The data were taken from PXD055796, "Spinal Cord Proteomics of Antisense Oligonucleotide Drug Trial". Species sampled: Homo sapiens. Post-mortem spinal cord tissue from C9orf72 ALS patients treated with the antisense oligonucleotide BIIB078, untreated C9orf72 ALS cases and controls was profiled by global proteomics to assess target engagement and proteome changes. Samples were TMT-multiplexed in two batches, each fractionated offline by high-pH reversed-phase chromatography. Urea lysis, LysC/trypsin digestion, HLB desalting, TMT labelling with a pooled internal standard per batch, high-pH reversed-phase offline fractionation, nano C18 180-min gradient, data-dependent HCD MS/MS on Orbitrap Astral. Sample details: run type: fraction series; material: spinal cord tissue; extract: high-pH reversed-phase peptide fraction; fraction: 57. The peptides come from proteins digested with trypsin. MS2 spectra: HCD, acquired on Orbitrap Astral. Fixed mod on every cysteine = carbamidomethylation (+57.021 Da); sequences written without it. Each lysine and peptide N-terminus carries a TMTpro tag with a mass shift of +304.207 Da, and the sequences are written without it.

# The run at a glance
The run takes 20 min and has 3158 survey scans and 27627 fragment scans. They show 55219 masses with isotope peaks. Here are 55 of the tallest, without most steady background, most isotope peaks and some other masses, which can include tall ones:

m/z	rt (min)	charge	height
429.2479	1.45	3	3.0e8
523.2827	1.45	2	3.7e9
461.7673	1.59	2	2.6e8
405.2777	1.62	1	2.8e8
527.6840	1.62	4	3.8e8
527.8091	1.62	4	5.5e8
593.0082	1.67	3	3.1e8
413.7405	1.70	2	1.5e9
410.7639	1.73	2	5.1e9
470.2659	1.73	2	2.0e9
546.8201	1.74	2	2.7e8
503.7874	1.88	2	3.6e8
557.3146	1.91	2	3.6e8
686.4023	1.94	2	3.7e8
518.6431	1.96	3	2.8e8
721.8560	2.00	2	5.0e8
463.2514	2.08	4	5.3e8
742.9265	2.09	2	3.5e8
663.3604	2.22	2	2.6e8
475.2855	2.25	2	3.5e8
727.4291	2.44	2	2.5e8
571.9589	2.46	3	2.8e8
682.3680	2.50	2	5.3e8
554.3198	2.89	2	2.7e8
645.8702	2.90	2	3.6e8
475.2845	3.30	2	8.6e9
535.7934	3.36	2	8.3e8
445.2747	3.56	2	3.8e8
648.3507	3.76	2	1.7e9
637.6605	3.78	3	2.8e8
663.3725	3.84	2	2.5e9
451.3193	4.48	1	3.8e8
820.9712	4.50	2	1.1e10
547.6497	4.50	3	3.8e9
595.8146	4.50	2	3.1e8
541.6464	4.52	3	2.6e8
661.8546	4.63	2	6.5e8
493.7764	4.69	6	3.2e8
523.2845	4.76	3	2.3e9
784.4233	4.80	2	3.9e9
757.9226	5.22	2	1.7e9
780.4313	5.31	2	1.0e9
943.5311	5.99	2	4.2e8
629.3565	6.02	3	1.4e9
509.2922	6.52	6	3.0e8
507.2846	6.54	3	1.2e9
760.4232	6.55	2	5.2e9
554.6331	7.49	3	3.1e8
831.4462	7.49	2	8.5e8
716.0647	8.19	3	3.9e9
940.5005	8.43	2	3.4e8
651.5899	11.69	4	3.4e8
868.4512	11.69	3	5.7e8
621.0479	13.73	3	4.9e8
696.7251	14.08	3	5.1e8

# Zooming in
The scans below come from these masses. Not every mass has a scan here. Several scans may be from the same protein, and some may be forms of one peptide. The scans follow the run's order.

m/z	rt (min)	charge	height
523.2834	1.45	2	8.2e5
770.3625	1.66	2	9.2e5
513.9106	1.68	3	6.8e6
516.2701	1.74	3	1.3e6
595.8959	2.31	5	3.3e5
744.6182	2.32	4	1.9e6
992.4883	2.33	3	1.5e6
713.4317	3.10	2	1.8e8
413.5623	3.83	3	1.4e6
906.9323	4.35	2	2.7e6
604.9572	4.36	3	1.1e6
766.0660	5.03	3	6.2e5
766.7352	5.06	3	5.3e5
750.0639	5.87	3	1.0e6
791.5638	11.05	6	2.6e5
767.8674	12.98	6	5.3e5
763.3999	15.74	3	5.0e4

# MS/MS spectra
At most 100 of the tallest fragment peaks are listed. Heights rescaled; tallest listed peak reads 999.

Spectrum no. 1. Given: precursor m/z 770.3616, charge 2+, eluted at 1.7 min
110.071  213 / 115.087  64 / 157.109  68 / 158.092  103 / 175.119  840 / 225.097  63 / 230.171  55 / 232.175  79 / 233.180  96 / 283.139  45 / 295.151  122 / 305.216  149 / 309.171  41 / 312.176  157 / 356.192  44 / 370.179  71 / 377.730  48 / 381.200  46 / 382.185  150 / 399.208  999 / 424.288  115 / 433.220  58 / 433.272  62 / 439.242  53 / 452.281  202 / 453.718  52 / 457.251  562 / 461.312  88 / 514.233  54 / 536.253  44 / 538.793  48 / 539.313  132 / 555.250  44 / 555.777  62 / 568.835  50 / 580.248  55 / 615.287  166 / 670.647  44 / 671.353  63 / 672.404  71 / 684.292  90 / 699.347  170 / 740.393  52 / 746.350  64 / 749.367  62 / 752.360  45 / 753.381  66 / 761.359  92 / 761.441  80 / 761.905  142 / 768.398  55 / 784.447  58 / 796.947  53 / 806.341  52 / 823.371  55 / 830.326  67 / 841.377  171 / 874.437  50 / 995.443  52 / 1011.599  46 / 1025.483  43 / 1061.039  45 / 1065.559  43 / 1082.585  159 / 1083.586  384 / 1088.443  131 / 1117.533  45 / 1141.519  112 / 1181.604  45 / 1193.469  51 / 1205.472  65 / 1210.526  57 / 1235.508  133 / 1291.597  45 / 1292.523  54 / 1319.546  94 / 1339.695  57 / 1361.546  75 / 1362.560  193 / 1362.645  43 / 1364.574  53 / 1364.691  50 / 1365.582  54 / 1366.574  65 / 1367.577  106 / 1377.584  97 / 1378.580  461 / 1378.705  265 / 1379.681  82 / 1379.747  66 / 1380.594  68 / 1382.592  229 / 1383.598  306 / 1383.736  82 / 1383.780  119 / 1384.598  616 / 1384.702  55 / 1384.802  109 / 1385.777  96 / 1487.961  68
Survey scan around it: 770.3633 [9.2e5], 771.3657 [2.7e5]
Match: FSCPETDSHR
Probability correct: 99%
Alternatives: none
Protein: Carnitine O-palmitoyltransferase 1, liver isoform (CPT1A, P50416)
Peak identities: y1 +R 175.12, y2 +H 312.18, y3 +S 399.21, y4 +D 514.23, y5 +T 615.29, y7 +PE 841.38, y9 +SC 1088.44, b1 +F 452.28, b2 +S 539.31, b3 +C 699.35, b7 1141.52, b9 +SH 1365.58, y1-H2O 157.11, y1-NH3 158.09, y2-NH3 295.15, y3-H2O 381.20, y3-NH3 382.19, y7-H2O 823.37, b8-H2O 1210.53, a1 424.29, a3 671.35, precursor-H2O²⁺ 761.36, imm(H) 110.07, cleaved tag 305.22, b9 isotope 1366.57, b9 2nd isotope 1367.58

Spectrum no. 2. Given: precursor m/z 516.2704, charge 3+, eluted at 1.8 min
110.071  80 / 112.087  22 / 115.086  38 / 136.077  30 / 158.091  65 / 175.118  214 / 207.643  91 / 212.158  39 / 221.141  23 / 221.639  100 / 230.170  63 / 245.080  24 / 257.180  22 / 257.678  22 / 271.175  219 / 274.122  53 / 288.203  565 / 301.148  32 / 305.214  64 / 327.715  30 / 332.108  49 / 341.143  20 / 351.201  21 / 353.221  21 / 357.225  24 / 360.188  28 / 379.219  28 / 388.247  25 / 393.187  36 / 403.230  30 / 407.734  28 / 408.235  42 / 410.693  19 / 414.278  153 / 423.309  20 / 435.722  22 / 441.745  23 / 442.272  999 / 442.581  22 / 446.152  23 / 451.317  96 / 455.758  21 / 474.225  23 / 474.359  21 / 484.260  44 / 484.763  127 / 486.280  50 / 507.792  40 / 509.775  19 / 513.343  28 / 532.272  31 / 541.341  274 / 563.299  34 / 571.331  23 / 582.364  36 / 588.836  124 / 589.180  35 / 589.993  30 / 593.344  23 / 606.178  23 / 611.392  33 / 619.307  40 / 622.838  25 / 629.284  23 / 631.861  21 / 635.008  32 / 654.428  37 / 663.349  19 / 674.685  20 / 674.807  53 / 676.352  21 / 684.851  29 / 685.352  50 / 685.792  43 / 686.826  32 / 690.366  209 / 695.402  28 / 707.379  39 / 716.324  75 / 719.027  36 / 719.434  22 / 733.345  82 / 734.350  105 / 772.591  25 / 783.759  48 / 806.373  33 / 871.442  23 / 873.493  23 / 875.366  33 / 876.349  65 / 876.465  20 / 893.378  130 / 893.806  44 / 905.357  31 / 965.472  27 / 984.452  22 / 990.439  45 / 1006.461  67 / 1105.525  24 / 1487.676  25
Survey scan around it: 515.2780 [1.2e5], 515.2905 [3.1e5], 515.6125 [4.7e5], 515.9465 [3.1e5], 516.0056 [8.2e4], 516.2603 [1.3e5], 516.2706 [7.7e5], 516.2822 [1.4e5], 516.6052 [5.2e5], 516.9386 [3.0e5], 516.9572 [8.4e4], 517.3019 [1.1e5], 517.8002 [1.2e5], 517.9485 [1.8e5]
Match: HVLCNSEDIR
Probability correct: 99%
Alternatives: none
Protein: Filamin-A (FLNA, P21333)
Peak identities: y1 +R 175.12, y2 +I 288.20, y3 +D 403.23, y4 +E 532.27, y5 +S 619.31, y6 +N 733.35, y7 +C 893.38, y8 +L 1006.46, y9 +V 1105.53, b1 +H 442.27, b1²⁺ 221.64, b2 +V 541.34, b2²⁺ 271.18, b3 +L 654.43, b3²⁺ 327.72, b4²⁺ +C 407.73, y1-NH3 158.09, y5-H2O²⁺ 301.15, y6-NH3 716.32, y7-H2O 875.37, y7-NH3 876.35, a1 414.28, a2 513.34, internal-LC 274.12, internal-SED 332.11, internal-NSED 446.15, imm(H) 110.07, imm(R-NH3) 112.09, cleaved tag 305.21

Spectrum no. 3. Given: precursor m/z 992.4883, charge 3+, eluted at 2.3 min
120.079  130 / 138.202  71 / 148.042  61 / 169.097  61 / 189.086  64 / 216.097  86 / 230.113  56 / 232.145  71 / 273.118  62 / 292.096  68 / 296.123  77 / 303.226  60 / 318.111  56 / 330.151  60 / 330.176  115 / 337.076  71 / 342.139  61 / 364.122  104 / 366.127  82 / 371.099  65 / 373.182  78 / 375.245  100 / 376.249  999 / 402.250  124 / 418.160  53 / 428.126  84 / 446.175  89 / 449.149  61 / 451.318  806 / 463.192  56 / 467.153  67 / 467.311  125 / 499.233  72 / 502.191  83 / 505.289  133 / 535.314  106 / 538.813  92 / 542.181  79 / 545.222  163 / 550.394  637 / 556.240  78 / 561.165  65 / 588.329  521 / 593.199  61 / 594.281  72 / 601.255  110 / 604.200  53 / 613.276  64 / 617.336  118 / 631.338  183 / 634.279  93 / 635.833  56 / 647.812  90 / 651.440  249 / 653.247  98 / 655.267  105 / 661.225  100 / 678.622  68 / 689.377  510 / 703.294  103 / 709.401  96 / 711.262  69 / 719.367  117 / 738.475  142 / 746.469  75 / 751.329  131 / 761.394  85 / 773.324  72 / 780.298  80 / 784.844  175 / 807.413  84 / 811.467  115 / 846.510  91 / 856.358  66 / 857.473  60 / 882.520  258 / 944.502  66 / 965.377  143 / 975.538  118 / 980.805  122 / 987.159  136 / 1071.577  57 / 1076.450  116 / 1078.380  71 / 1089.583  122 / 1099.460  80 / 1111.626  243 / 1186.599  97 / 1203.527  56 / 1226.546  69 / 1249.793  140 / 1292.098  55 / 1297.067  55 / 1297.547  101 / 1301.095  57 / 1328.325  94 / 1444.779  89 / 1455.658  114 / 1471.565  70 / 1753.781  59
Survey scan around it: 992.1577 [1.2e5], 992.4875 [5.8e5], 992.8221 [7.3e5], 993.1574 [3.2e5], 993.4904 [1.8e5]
Match: APN[+0.9840]TPASGANGDGSM[+15.9949]SQTQSGSTVK
Probability correct: 98%
Alternatives: none
Protein: Protease 1 (P15636, Achromobacter lyticus), a common contaminant
Peak identities: y1 +K 451.32, y2 +V 550.39, y3 +T 651.44, y4 +S 738.48, y6 +SG 882.52, y8 +TQ 1111.63, b1 +A 376.25, b3 +PN[+0.9840] 588.33, b4 +T 689.38, b6 +PA 857.47, b7 +S 944.50, b10 +GAN 1186.60, y24-NH3²⁺ 1292.10, internal-ASG 216.10, internal-QSG 273.12, internal-GSM[+15.9949] 292.10

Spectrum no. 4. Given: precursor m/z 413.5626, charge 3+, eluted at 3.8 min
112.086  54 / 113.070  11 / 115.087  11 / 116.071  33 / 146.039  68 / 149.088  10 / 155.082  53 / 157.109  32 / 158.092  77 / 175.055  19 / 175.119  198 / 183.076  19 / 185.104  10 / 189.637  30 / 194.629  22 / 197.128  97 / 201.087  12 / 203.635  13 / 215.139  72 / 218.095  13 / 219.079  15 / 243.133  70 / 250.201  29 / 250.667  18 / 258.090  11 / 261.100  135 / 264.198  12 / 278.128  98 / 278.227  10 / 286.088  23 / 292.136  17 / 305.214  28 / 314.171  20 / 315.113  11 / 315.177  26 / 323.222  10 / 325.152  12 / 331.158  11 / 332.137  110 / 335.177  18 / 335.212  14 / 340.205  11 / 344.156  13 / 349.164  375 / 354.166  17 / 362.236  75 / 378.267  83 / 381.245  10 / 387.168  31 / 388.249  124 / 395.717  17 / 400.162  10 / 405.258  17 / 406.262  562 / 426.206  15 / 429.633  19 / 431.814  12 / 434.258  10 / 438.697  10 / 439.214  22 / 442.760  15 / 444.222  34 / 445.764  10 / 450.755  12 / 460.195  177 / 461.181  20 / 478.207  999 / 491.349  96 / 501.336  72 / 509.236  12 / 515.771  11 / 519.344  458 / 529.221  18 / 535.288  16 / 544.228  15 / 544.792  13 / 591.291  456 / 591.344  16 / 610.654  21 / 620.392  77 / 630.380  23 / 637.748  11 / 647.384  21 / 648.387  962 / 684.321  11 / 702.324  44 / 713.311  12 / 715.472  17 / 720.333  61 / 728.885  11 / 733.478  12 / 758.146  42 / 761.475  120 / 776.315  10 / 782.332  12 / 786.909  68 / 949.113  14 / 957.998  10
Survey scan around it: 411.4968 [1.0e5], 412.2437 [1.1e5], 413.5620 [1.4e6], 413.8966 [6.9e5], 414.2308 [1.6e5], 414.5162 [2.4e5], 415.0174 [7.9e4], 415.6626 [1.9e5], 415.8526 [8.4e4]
Match: unknown

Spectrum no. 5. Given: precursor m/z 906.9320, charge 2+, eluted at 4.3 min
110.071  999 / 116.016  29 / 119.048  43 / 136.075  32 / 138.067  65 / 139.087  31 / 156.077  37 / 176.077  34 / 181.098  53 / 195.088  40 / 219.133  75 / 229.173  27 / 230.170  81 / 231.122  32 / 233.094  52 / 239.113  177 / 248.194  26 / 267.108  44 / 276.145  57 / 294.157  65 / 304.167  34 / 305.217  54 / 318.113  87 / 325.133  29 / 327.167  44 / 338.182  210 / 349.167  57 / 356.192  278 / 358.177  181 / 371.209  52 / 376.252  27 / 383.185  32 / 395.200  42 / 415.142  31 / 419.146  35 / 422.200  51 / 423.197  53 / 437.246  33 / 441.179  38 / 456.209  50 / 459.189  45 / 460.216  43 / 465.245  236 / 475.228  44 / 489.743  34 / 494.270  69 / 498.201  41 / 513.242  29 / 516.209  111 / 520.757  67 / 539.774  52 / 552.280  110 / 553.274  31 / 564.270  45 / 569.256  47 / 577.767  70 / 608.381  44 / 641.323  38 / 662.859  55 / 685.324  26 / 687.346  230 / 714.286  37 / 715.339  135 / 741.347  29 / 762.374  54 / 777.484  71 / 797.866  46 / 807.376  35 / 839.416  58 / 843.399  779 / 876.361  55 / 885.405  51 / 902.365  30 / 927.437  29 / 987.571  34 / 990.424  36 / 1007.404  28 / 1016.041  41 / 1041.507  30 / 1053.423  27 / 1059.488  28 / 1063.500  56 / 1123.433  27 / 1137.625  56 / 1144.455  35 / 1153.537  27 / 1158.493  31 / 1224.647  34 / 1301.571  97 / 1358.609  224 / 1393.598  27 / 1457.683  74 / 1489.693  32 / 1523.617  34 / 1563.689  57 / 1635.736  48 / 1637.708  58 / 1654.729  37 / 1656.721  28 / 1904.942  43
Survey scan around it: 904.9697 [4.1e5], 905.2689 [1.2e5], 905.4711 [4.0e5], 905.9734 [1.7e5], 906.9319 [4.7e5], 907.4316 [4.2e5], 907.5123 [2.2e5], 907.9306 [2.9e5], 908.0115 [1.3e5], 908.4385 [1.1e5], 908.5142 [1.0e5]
Match: CSYQPTMEGVHTV
Probability correct: 99%
Alternatives: none
Protein: Filamin-A (FLNA, P21333)
Peak identities: y2 +TV 219.13, y3 +H 356.19, y6 +EGV 641.32, b1 +C 465.25, b2 +S 552.28, b3 +Y 715.34, b4 +Q 843.40, b6 +PT 1041.51, b8 +ME 1301.57, b9 +G 1358.61, b10 +V 1457.68, b11²⁺ +H 797.87, y3-H2O 338.18, y5-H2O 494.27, a1 437.25, a3 687.35, internal-TM 233.09, internal-HT 239.11, internal-GVH 294.16, internal-MEG 318.11, internal-QPT 327.17, internal-GVHT 395.20, internal-EGVH 423.20, internal-PTME 459.19, internal-PTMEG 516.21, imm(H) 110.07, imm(Y) 136.08

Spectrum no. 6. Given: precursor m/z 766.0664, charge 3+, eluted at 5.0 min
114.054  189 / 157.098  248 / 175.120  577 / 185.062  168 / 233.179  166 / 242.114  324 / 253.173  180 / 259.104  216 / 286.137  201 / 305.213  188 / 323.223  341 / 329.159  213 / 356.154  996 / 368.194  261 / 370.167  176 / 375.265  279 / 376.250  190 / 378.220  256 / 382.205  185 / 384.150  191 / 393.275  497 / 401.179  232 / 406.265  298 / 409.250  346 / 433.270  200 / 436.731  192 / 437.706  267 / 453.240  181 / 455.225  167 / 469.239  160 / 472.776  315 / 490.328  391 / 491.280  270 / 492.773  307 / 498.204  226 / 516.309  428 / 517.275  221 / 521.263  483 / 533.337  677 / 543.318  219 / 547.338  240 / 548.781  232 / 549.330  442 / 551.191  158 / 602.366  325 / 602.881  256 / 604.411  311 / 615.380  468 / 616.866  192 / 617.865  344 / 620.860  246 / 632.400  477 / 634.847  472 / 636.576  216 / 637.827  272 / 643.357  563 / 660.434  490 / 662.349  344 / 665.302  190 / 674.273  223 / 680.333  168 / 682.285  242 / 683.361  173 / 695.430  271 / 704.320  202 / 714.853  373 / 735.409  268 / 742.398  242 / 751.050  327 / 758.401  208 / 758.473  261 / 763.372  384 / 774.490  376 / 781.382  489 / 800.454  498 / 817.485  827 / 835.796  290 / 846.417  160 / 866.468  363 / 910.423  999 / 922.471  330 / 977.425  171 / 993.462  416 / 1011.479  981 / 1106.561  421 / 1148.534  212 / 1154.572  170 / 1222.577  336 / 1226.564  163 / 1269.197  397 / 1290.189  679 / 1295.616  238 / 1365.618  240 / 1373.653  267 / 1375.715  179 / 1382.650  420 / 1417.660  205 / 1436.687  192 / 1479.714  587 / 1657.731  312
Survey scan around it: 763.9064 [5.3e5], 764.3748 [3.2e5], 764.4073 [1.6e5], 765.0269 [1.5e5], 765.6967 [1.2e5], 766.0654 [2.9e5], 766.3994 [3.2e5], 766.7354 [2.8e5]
Match: AR[+0.9840]VANPSGNLTETYVQDR
Probability correct: 90%
Alternatives: none
Protein: Filamin-A (FLNA, P21333)
Peak identities: y1 +R 175.12, y4 +VQD 517.28, y5 +Y 680.33, y6 +T 781.38, y7 +E 910.42, y8 +T 1011.48, y11 +GNL 1295.62, y12 +S 1382.65, y13 +P 1479.71, b1 +A 376.25, b2 +R[+0.9840] 533.34, b3 +V 632.40, b5 +AN 817.49, b5²⁺ 409.25, b10²⁺ 643.36, b12²⁺ +TE 758.40, y3-NH3 401.18, y6-H2O 763.37, y8-H2O 993.46, y9-H2O 1106.56, y12-NH3 1365.62, b2-NH3 516.31, b3-NH3 615.38, b5-NH3 800.45, b7-NH3²⁺ 492.77, b10-NH3²⁺ 634.85, a3 604.41, internal-PSG 242.11, internal-SGN 259.10, internal-NPSG 356.15, internal-VANP 382.21, internal-PSGNL 469.24, cleaved tag 305.21

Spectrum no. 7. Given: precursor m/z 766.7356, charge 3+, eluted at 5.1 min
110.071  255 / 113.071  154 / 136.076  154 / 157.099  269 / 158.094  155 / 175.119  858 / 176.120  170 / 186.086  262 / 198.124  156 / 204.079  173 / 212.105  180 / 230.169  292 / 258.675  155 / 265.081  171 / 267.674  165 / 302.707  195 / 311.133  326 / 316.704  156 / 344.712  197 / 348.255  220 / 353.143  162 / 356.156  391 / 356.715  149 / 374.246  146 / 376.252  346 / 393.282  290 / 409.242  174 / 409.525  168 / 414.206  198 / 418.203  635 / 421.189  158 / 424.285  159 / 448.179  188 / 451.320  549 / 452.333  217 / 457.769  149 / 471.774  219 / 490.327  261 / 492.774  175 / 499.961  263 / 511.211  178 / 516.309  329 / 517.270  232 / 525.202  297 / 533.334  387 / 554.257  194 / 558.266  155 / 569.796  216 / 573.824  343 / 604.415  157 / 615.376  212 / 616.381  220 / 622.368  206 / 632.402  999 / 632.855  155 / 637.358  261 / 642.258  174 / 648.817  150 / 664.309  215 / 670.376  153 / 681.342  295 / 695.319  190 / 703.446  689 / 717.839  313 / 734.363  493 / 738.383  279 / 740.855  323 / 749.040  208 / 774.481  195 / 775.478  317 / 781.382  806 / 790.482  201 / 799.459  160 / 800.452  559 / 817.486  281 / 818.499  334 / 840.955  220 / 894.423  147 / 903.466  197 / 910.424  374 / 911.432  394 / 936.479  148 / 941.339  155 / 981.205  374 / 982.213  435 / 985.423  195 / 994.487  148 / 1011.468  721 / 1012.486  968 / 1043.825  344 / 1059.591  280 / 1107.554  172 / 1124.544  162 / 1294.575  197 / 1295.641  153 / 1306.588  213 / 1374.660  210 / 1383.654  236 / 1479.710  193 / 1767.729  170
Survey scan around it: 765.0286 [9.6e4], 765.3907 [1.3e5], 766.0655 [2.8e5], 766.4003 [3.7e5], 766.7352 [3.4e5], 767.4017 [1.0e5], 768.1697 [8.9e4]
Match: ARVAN[+0.9840]PSGNLTETYVQDR selected as M+2
Probability correct: 90%
Alternatives: none
Protein: Filamin-A (FLNA, P21333)
Peak identities: y1 +R 175.12, y3 +QD 418.20, y4 +V 517.27, y6 +TY 781.38, y7 +E 910.42, y8 +T 1011.47, y9 +L 1124.54, y11 +GN 1295.64, y13 +PS 1479.71, b1 +A 376.25, b5 817.49, b5²⁺ 409.24, b6²⁺ +P 457.77, y1-NH3 158.09, b5-H2O 799.46, b5-NH3 800.45, b7-NH3²⁺ 492.77, a1 348.26, internal-PSGN 356.16, imm(Y) 136.08, y1 isotope 176.12, y7 isotope 911.43

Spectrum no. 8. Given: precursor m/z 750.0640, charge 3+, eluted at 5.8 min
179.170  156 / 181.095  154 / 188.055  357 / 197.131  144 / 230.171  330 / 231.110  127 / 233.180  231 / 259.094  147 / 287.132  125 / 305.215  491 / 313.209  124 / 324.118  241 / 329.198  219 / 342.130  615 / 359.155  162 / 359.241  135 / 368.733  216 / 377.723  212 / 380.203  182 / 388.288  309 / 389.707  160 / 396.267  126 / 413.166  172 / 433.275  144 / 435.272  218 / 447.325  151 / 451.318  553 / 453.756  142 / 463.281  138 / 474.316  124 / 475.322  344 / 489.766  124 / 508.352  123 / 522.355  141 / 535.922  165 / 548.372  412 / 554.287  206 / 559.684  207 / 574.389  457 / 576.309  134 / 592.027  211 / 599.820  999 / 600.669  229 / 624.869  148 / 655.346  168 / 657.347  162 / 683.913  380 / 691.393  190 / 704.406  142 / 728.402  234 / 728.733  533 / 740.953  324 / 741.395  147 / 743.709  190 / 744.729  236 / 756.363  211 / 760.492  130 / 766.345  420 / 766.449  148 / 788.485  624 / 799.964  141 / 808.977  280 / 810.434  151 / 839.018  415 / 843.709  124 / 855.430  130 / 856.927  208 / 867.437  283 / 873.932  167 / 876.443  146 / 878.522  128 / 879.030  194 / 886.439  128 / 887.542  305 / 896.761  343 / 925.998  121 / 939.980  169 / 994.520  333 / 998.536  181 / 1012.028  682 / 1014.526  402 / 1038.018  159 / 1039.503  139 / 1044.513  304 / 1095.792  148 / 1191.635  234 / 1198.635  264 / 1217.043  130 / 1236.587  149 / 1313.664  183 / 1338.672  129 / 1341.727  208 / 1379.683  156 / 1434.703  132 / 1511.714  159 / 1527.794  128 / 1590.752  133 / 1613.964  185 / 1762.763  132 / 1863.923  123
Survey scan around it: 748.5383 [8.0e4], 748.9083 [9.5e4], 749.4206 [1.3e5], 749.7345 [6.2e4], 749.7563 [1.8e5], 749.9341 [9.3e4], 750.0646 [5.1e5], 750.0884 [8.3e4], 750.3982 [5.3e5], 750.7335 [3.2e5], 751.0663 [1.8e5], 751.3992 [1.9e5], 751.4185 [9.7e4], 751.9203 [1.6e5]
Match: GLVVDM[+15.9949]DGFEEERK
Probability correct: 99%
Alternatives: none
Protein: Alanine--tRNA ligase, cytoplasmic (AARS1, P49588)
Peak identities: y1 +K 451.32, y3²⁺ +ER 368.73, y7 1198.64, y7²⁺ 599.82, y8 +D 1313.66, y8²⁺ 657.35, b2 +GL 475.32, b3 +V 574.39, b5 +VD 788.49, a2 447.33, a5 760.49, precursor-CH4SO³⁺ 728.73, cleaved tag 305.22

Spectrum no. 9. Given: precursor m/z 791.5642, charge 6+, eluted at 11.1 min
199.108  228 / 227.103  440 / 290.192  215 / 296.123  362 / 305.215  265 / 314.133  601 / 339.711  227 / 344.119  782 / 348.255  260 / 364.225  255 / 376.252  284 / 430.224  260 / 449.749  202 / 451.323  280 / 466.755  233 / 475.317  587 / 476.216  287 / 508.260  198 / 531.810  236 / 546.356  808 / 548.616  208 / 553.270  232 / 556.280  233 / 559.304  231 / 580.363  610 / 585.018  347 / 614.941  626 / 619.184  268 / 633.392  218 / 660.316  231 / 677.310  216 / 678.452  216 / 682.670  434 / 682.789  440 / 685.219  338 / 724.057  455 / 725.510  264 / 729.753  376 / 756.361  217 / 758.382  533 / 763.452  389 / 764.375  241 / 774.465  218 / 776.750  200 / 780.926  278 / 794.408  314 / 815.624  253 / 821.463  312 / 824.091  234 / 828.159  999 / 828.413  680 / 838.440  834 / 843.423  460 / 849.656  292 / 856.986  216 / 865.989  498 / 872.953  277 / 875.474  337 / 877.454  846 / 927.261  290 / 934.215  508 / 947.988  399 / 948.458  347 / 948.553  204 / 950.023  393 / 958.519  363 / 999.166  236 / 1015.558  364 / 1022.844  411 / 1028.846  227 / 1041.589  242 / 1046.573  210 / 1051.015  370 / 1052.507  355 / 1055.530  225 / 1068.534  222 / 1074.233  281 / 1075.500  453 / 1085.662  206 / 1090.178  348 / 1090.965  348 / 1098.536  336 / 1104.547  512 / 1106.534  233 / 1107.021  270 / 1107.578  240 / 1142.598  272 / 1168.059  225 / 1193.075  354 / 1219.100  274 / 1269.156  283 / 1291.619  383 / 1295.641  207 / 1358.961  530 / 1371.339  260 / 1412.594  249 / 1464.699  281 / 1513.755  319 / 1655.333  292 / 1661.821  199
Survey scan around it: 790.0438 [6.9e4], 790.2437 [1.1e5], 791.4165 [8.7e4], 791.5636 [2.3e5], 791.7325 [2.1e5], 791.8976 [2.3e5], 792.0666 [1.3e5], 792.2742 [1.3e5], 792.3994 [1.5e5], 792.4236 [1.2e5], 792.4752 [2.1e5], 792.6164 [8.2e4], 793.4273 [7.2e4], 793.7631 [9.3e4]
Match: AVASEDMPESLPEAEQLLQQHAGIKDEIDGHQDSYQR selected as M+1
Probability correct: 90%
Alternatives: none
Protein: Spectrin beta chain, erythrocytic (SPTB, P11277)
Peak identities: y4 553.27, y16²⁺ 1068.53, y17³⁺ +H 758.38, y26²⁺ 1655.33, b1 +A 376.25, b2 +V 475.32, b3 +A 546.36, b4 +S 633.39, b6 +ED 877.45, b12-H2O 1513.76, b21-H2O²⁺ 1295.64, a1 348.26, cleaved tag 305.22

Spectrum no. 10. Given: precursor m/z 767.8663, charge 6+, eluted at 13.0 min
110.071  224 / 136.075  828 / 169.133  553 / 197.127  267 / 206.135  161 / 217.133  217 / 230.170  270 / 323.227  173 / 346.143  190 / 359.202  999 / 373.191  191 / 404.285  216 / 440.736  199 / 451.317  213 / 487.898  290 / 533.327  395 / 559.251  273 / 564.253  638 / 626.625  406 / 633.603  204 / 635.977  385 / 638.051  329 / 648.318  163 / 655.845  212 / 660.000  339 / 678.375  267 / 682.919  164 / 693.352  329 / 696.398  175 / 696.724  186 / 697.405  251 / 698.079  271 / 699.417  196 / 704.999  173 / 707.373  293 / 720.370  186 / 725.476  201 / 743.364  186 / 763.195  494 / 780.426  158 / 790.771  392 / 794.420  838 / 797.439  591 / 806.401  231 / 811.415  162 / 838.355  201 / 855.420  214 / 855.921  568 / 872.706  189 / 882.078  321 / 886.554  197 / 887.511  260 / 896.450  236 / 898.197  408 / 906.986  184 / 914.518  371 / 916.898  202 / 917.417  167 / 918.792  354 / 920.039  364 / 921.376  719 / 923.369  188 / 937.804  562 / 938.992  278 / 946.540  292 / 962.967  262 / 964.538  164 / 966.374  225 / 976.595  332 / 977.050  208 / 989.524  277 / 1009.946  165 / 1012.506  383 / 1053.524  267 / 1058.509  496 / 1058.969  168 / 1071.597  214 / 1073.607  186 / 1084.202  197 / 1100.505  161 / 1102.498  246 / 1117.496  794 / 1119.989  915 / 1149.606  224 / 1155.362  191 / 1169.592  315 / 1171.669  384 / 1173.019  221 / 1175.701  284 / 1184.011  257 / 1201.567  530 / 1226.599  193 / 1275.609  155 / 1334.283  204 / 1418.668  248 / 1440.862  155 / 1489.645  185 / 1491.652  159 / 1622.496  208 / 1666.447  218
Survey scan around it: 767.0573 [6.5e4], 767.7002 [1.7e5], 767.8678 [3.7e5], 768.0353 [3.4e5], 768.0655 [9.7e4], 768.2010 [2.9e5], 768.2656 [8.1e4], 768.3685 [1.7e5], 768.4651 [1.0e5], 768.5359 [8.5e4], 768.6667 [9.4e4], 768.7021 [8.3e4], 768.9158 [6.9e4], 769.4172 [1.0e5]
Match: VEYTPYEEGLHSVDVTYDGSPVPSSPFQVPVTEGCDPSR selected as M+1
Probability correct: 90%
Alternatives: none
Protein: Filamin-A (FLNA, P21333)
Peak identities: y3 +PSR 359.20, y6²⁺ +GCD 346.14, y8 +TE 921.38, y10 +PV 1117.50, y10²⁺ 559.25, y21²⁺ 1100.51, b1 +V 404.29, b2 +E 533.33, b3 +Y 696.40, b4 +T 797.44, b12²⁺ 855.42, b18²⁺ 1201.57, b3-H2O 678.38, b16-H2O²⁺ 1053.52, internal-PFQ 373.19, imm(H) 110.07, imm(Y) 136.08, b3 isotope 697.41, b12²⁺ isotope 855.92

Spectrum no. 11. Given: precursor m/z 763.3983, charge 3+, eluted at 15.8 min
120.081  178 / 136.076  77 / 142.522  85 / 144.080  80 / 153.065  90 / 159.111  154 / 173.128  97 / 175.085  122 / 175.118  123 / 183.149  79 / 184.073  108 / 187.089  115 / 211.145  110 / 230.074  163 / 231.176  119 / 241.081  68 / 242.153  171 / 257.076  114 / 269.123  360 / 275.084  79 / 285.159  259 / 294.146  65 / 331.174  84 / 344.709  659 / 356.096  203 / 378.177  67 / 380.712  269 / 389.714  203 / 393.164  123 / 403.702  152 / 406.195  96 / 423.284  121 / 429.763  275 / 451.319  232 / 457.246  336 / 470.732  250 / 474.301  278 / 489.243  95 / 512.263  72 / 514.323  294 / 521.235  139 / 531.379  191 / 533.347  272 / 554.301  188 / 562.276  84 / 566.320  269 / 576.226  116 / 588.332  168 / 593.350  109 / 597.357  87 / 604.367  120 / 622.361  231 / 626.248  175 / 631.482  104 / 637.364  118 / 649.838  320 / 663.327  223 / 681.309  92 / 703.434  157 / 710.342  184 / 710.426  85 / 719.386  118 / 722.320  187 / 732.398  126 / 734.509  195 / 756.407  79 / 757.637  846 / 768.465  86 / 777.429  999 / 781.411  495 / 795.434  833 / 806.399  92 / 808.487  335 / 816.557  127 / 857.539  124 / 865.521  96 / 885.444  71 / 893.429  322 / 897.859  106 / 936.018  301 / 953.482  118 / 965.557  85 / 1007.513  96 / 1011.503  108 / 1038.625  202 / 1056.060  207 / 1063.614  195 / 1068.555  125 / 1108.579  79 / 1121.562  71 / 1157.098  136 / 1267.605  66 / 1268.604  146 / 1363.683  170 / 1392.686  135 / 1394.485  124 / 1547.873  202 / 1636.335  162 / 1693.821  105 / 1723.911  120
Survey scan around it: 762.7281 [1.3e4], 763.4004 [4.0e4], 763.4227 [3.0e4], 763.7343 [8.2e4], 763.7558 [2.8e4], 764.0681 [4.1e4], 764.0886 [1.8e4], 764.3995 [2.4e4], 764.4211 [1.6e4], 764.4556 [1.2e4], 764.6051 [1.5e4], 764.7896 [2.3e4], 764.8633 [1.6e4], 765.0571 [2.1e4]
Match: FNAASILCTLSPFNCIR
Probability correct: 99%
Alternatives: none
Protein: Sodium channel protein type 7 subunit alpha (SCN7A, Q01118)
Peak identities: y1 +R 175.12, y4 +NCI 562.28, y6 +PF 806.40, y6²⁺ 403.70, y7 +S 893.43, y10 +CTL 1267.61, b2 +FN 566.32, b3 +A 637.36, b5 +AS 795.43, b5-H2O 777.43, imm(F) 120.08

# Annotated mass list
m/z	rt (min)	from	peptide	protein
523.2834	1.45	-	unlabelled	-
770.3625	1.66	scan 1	FSCPETDSHR	CPT1A
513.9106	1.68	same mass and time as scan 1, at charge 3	FSCPETDSHR	CPT1A
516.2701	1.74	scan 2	HVLCNSEDIR	FLNA
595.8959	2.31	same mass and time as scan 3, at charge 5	APN[+0.9840]TPASGANGDGSM[+15.9949]SQTQSGSTVK	Protease 1 (P15636) of Achromobacter lyticus, a contaminant
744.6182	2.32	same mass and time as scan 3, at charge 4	APN[+0.9840]TPASGANGDGSM[+15.9949]SQTQSGSTVK	Protease 1 (P15636) of Achromobacter lyticus, a contaminant
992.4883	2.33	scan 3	APN[+0.9840]TPASGANGDGSM[+15.9949]SQTQSGSTVK	Protease 1 (P15636) of Achromobacter lyticus, a contaminant
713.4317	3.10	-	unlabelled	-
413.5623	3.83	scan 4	unlabelled	-
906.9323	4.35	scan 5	CSYQPTMEGVHTV	FLNA
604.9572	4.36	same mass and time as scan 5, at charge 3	CSYQPTMEGVHTV	FLNA
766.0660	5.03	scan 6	AR[+0.9840]VANPSGNLTETYVQDR	FLNA
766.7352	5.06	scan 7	ARVAN[+0.9840]PSGNLTETYVQDR selected as M+2	FLNA
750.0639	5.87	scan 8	GLVVDM[+15.9949]DGFEEERK	AARS1
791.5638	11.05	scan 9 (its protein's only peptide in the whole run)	AVASEDMPESLPEAEQLLQQHAGIKDEIDGHQDSYQR selected as M+1	SPTB (rests on one peptide)
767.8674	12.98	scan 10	VEYTPYEEGLHSVDVTYDGSPVPSSPFQVPVTEGCDPSR selected as M+1	FLNA
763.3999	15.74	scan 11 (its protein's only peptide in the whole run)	FNAASILCTLSPFNCIR	SCN7A (rests on one peptide)

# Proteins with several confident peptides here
- Scans 2, 5, 6, 7 and 10: 4 peptides of Filamin-A (FLNA, P21333). These scans cover residues 444-456, 646-655, 1295-1312 and 1319-1357 of its 2647 residues.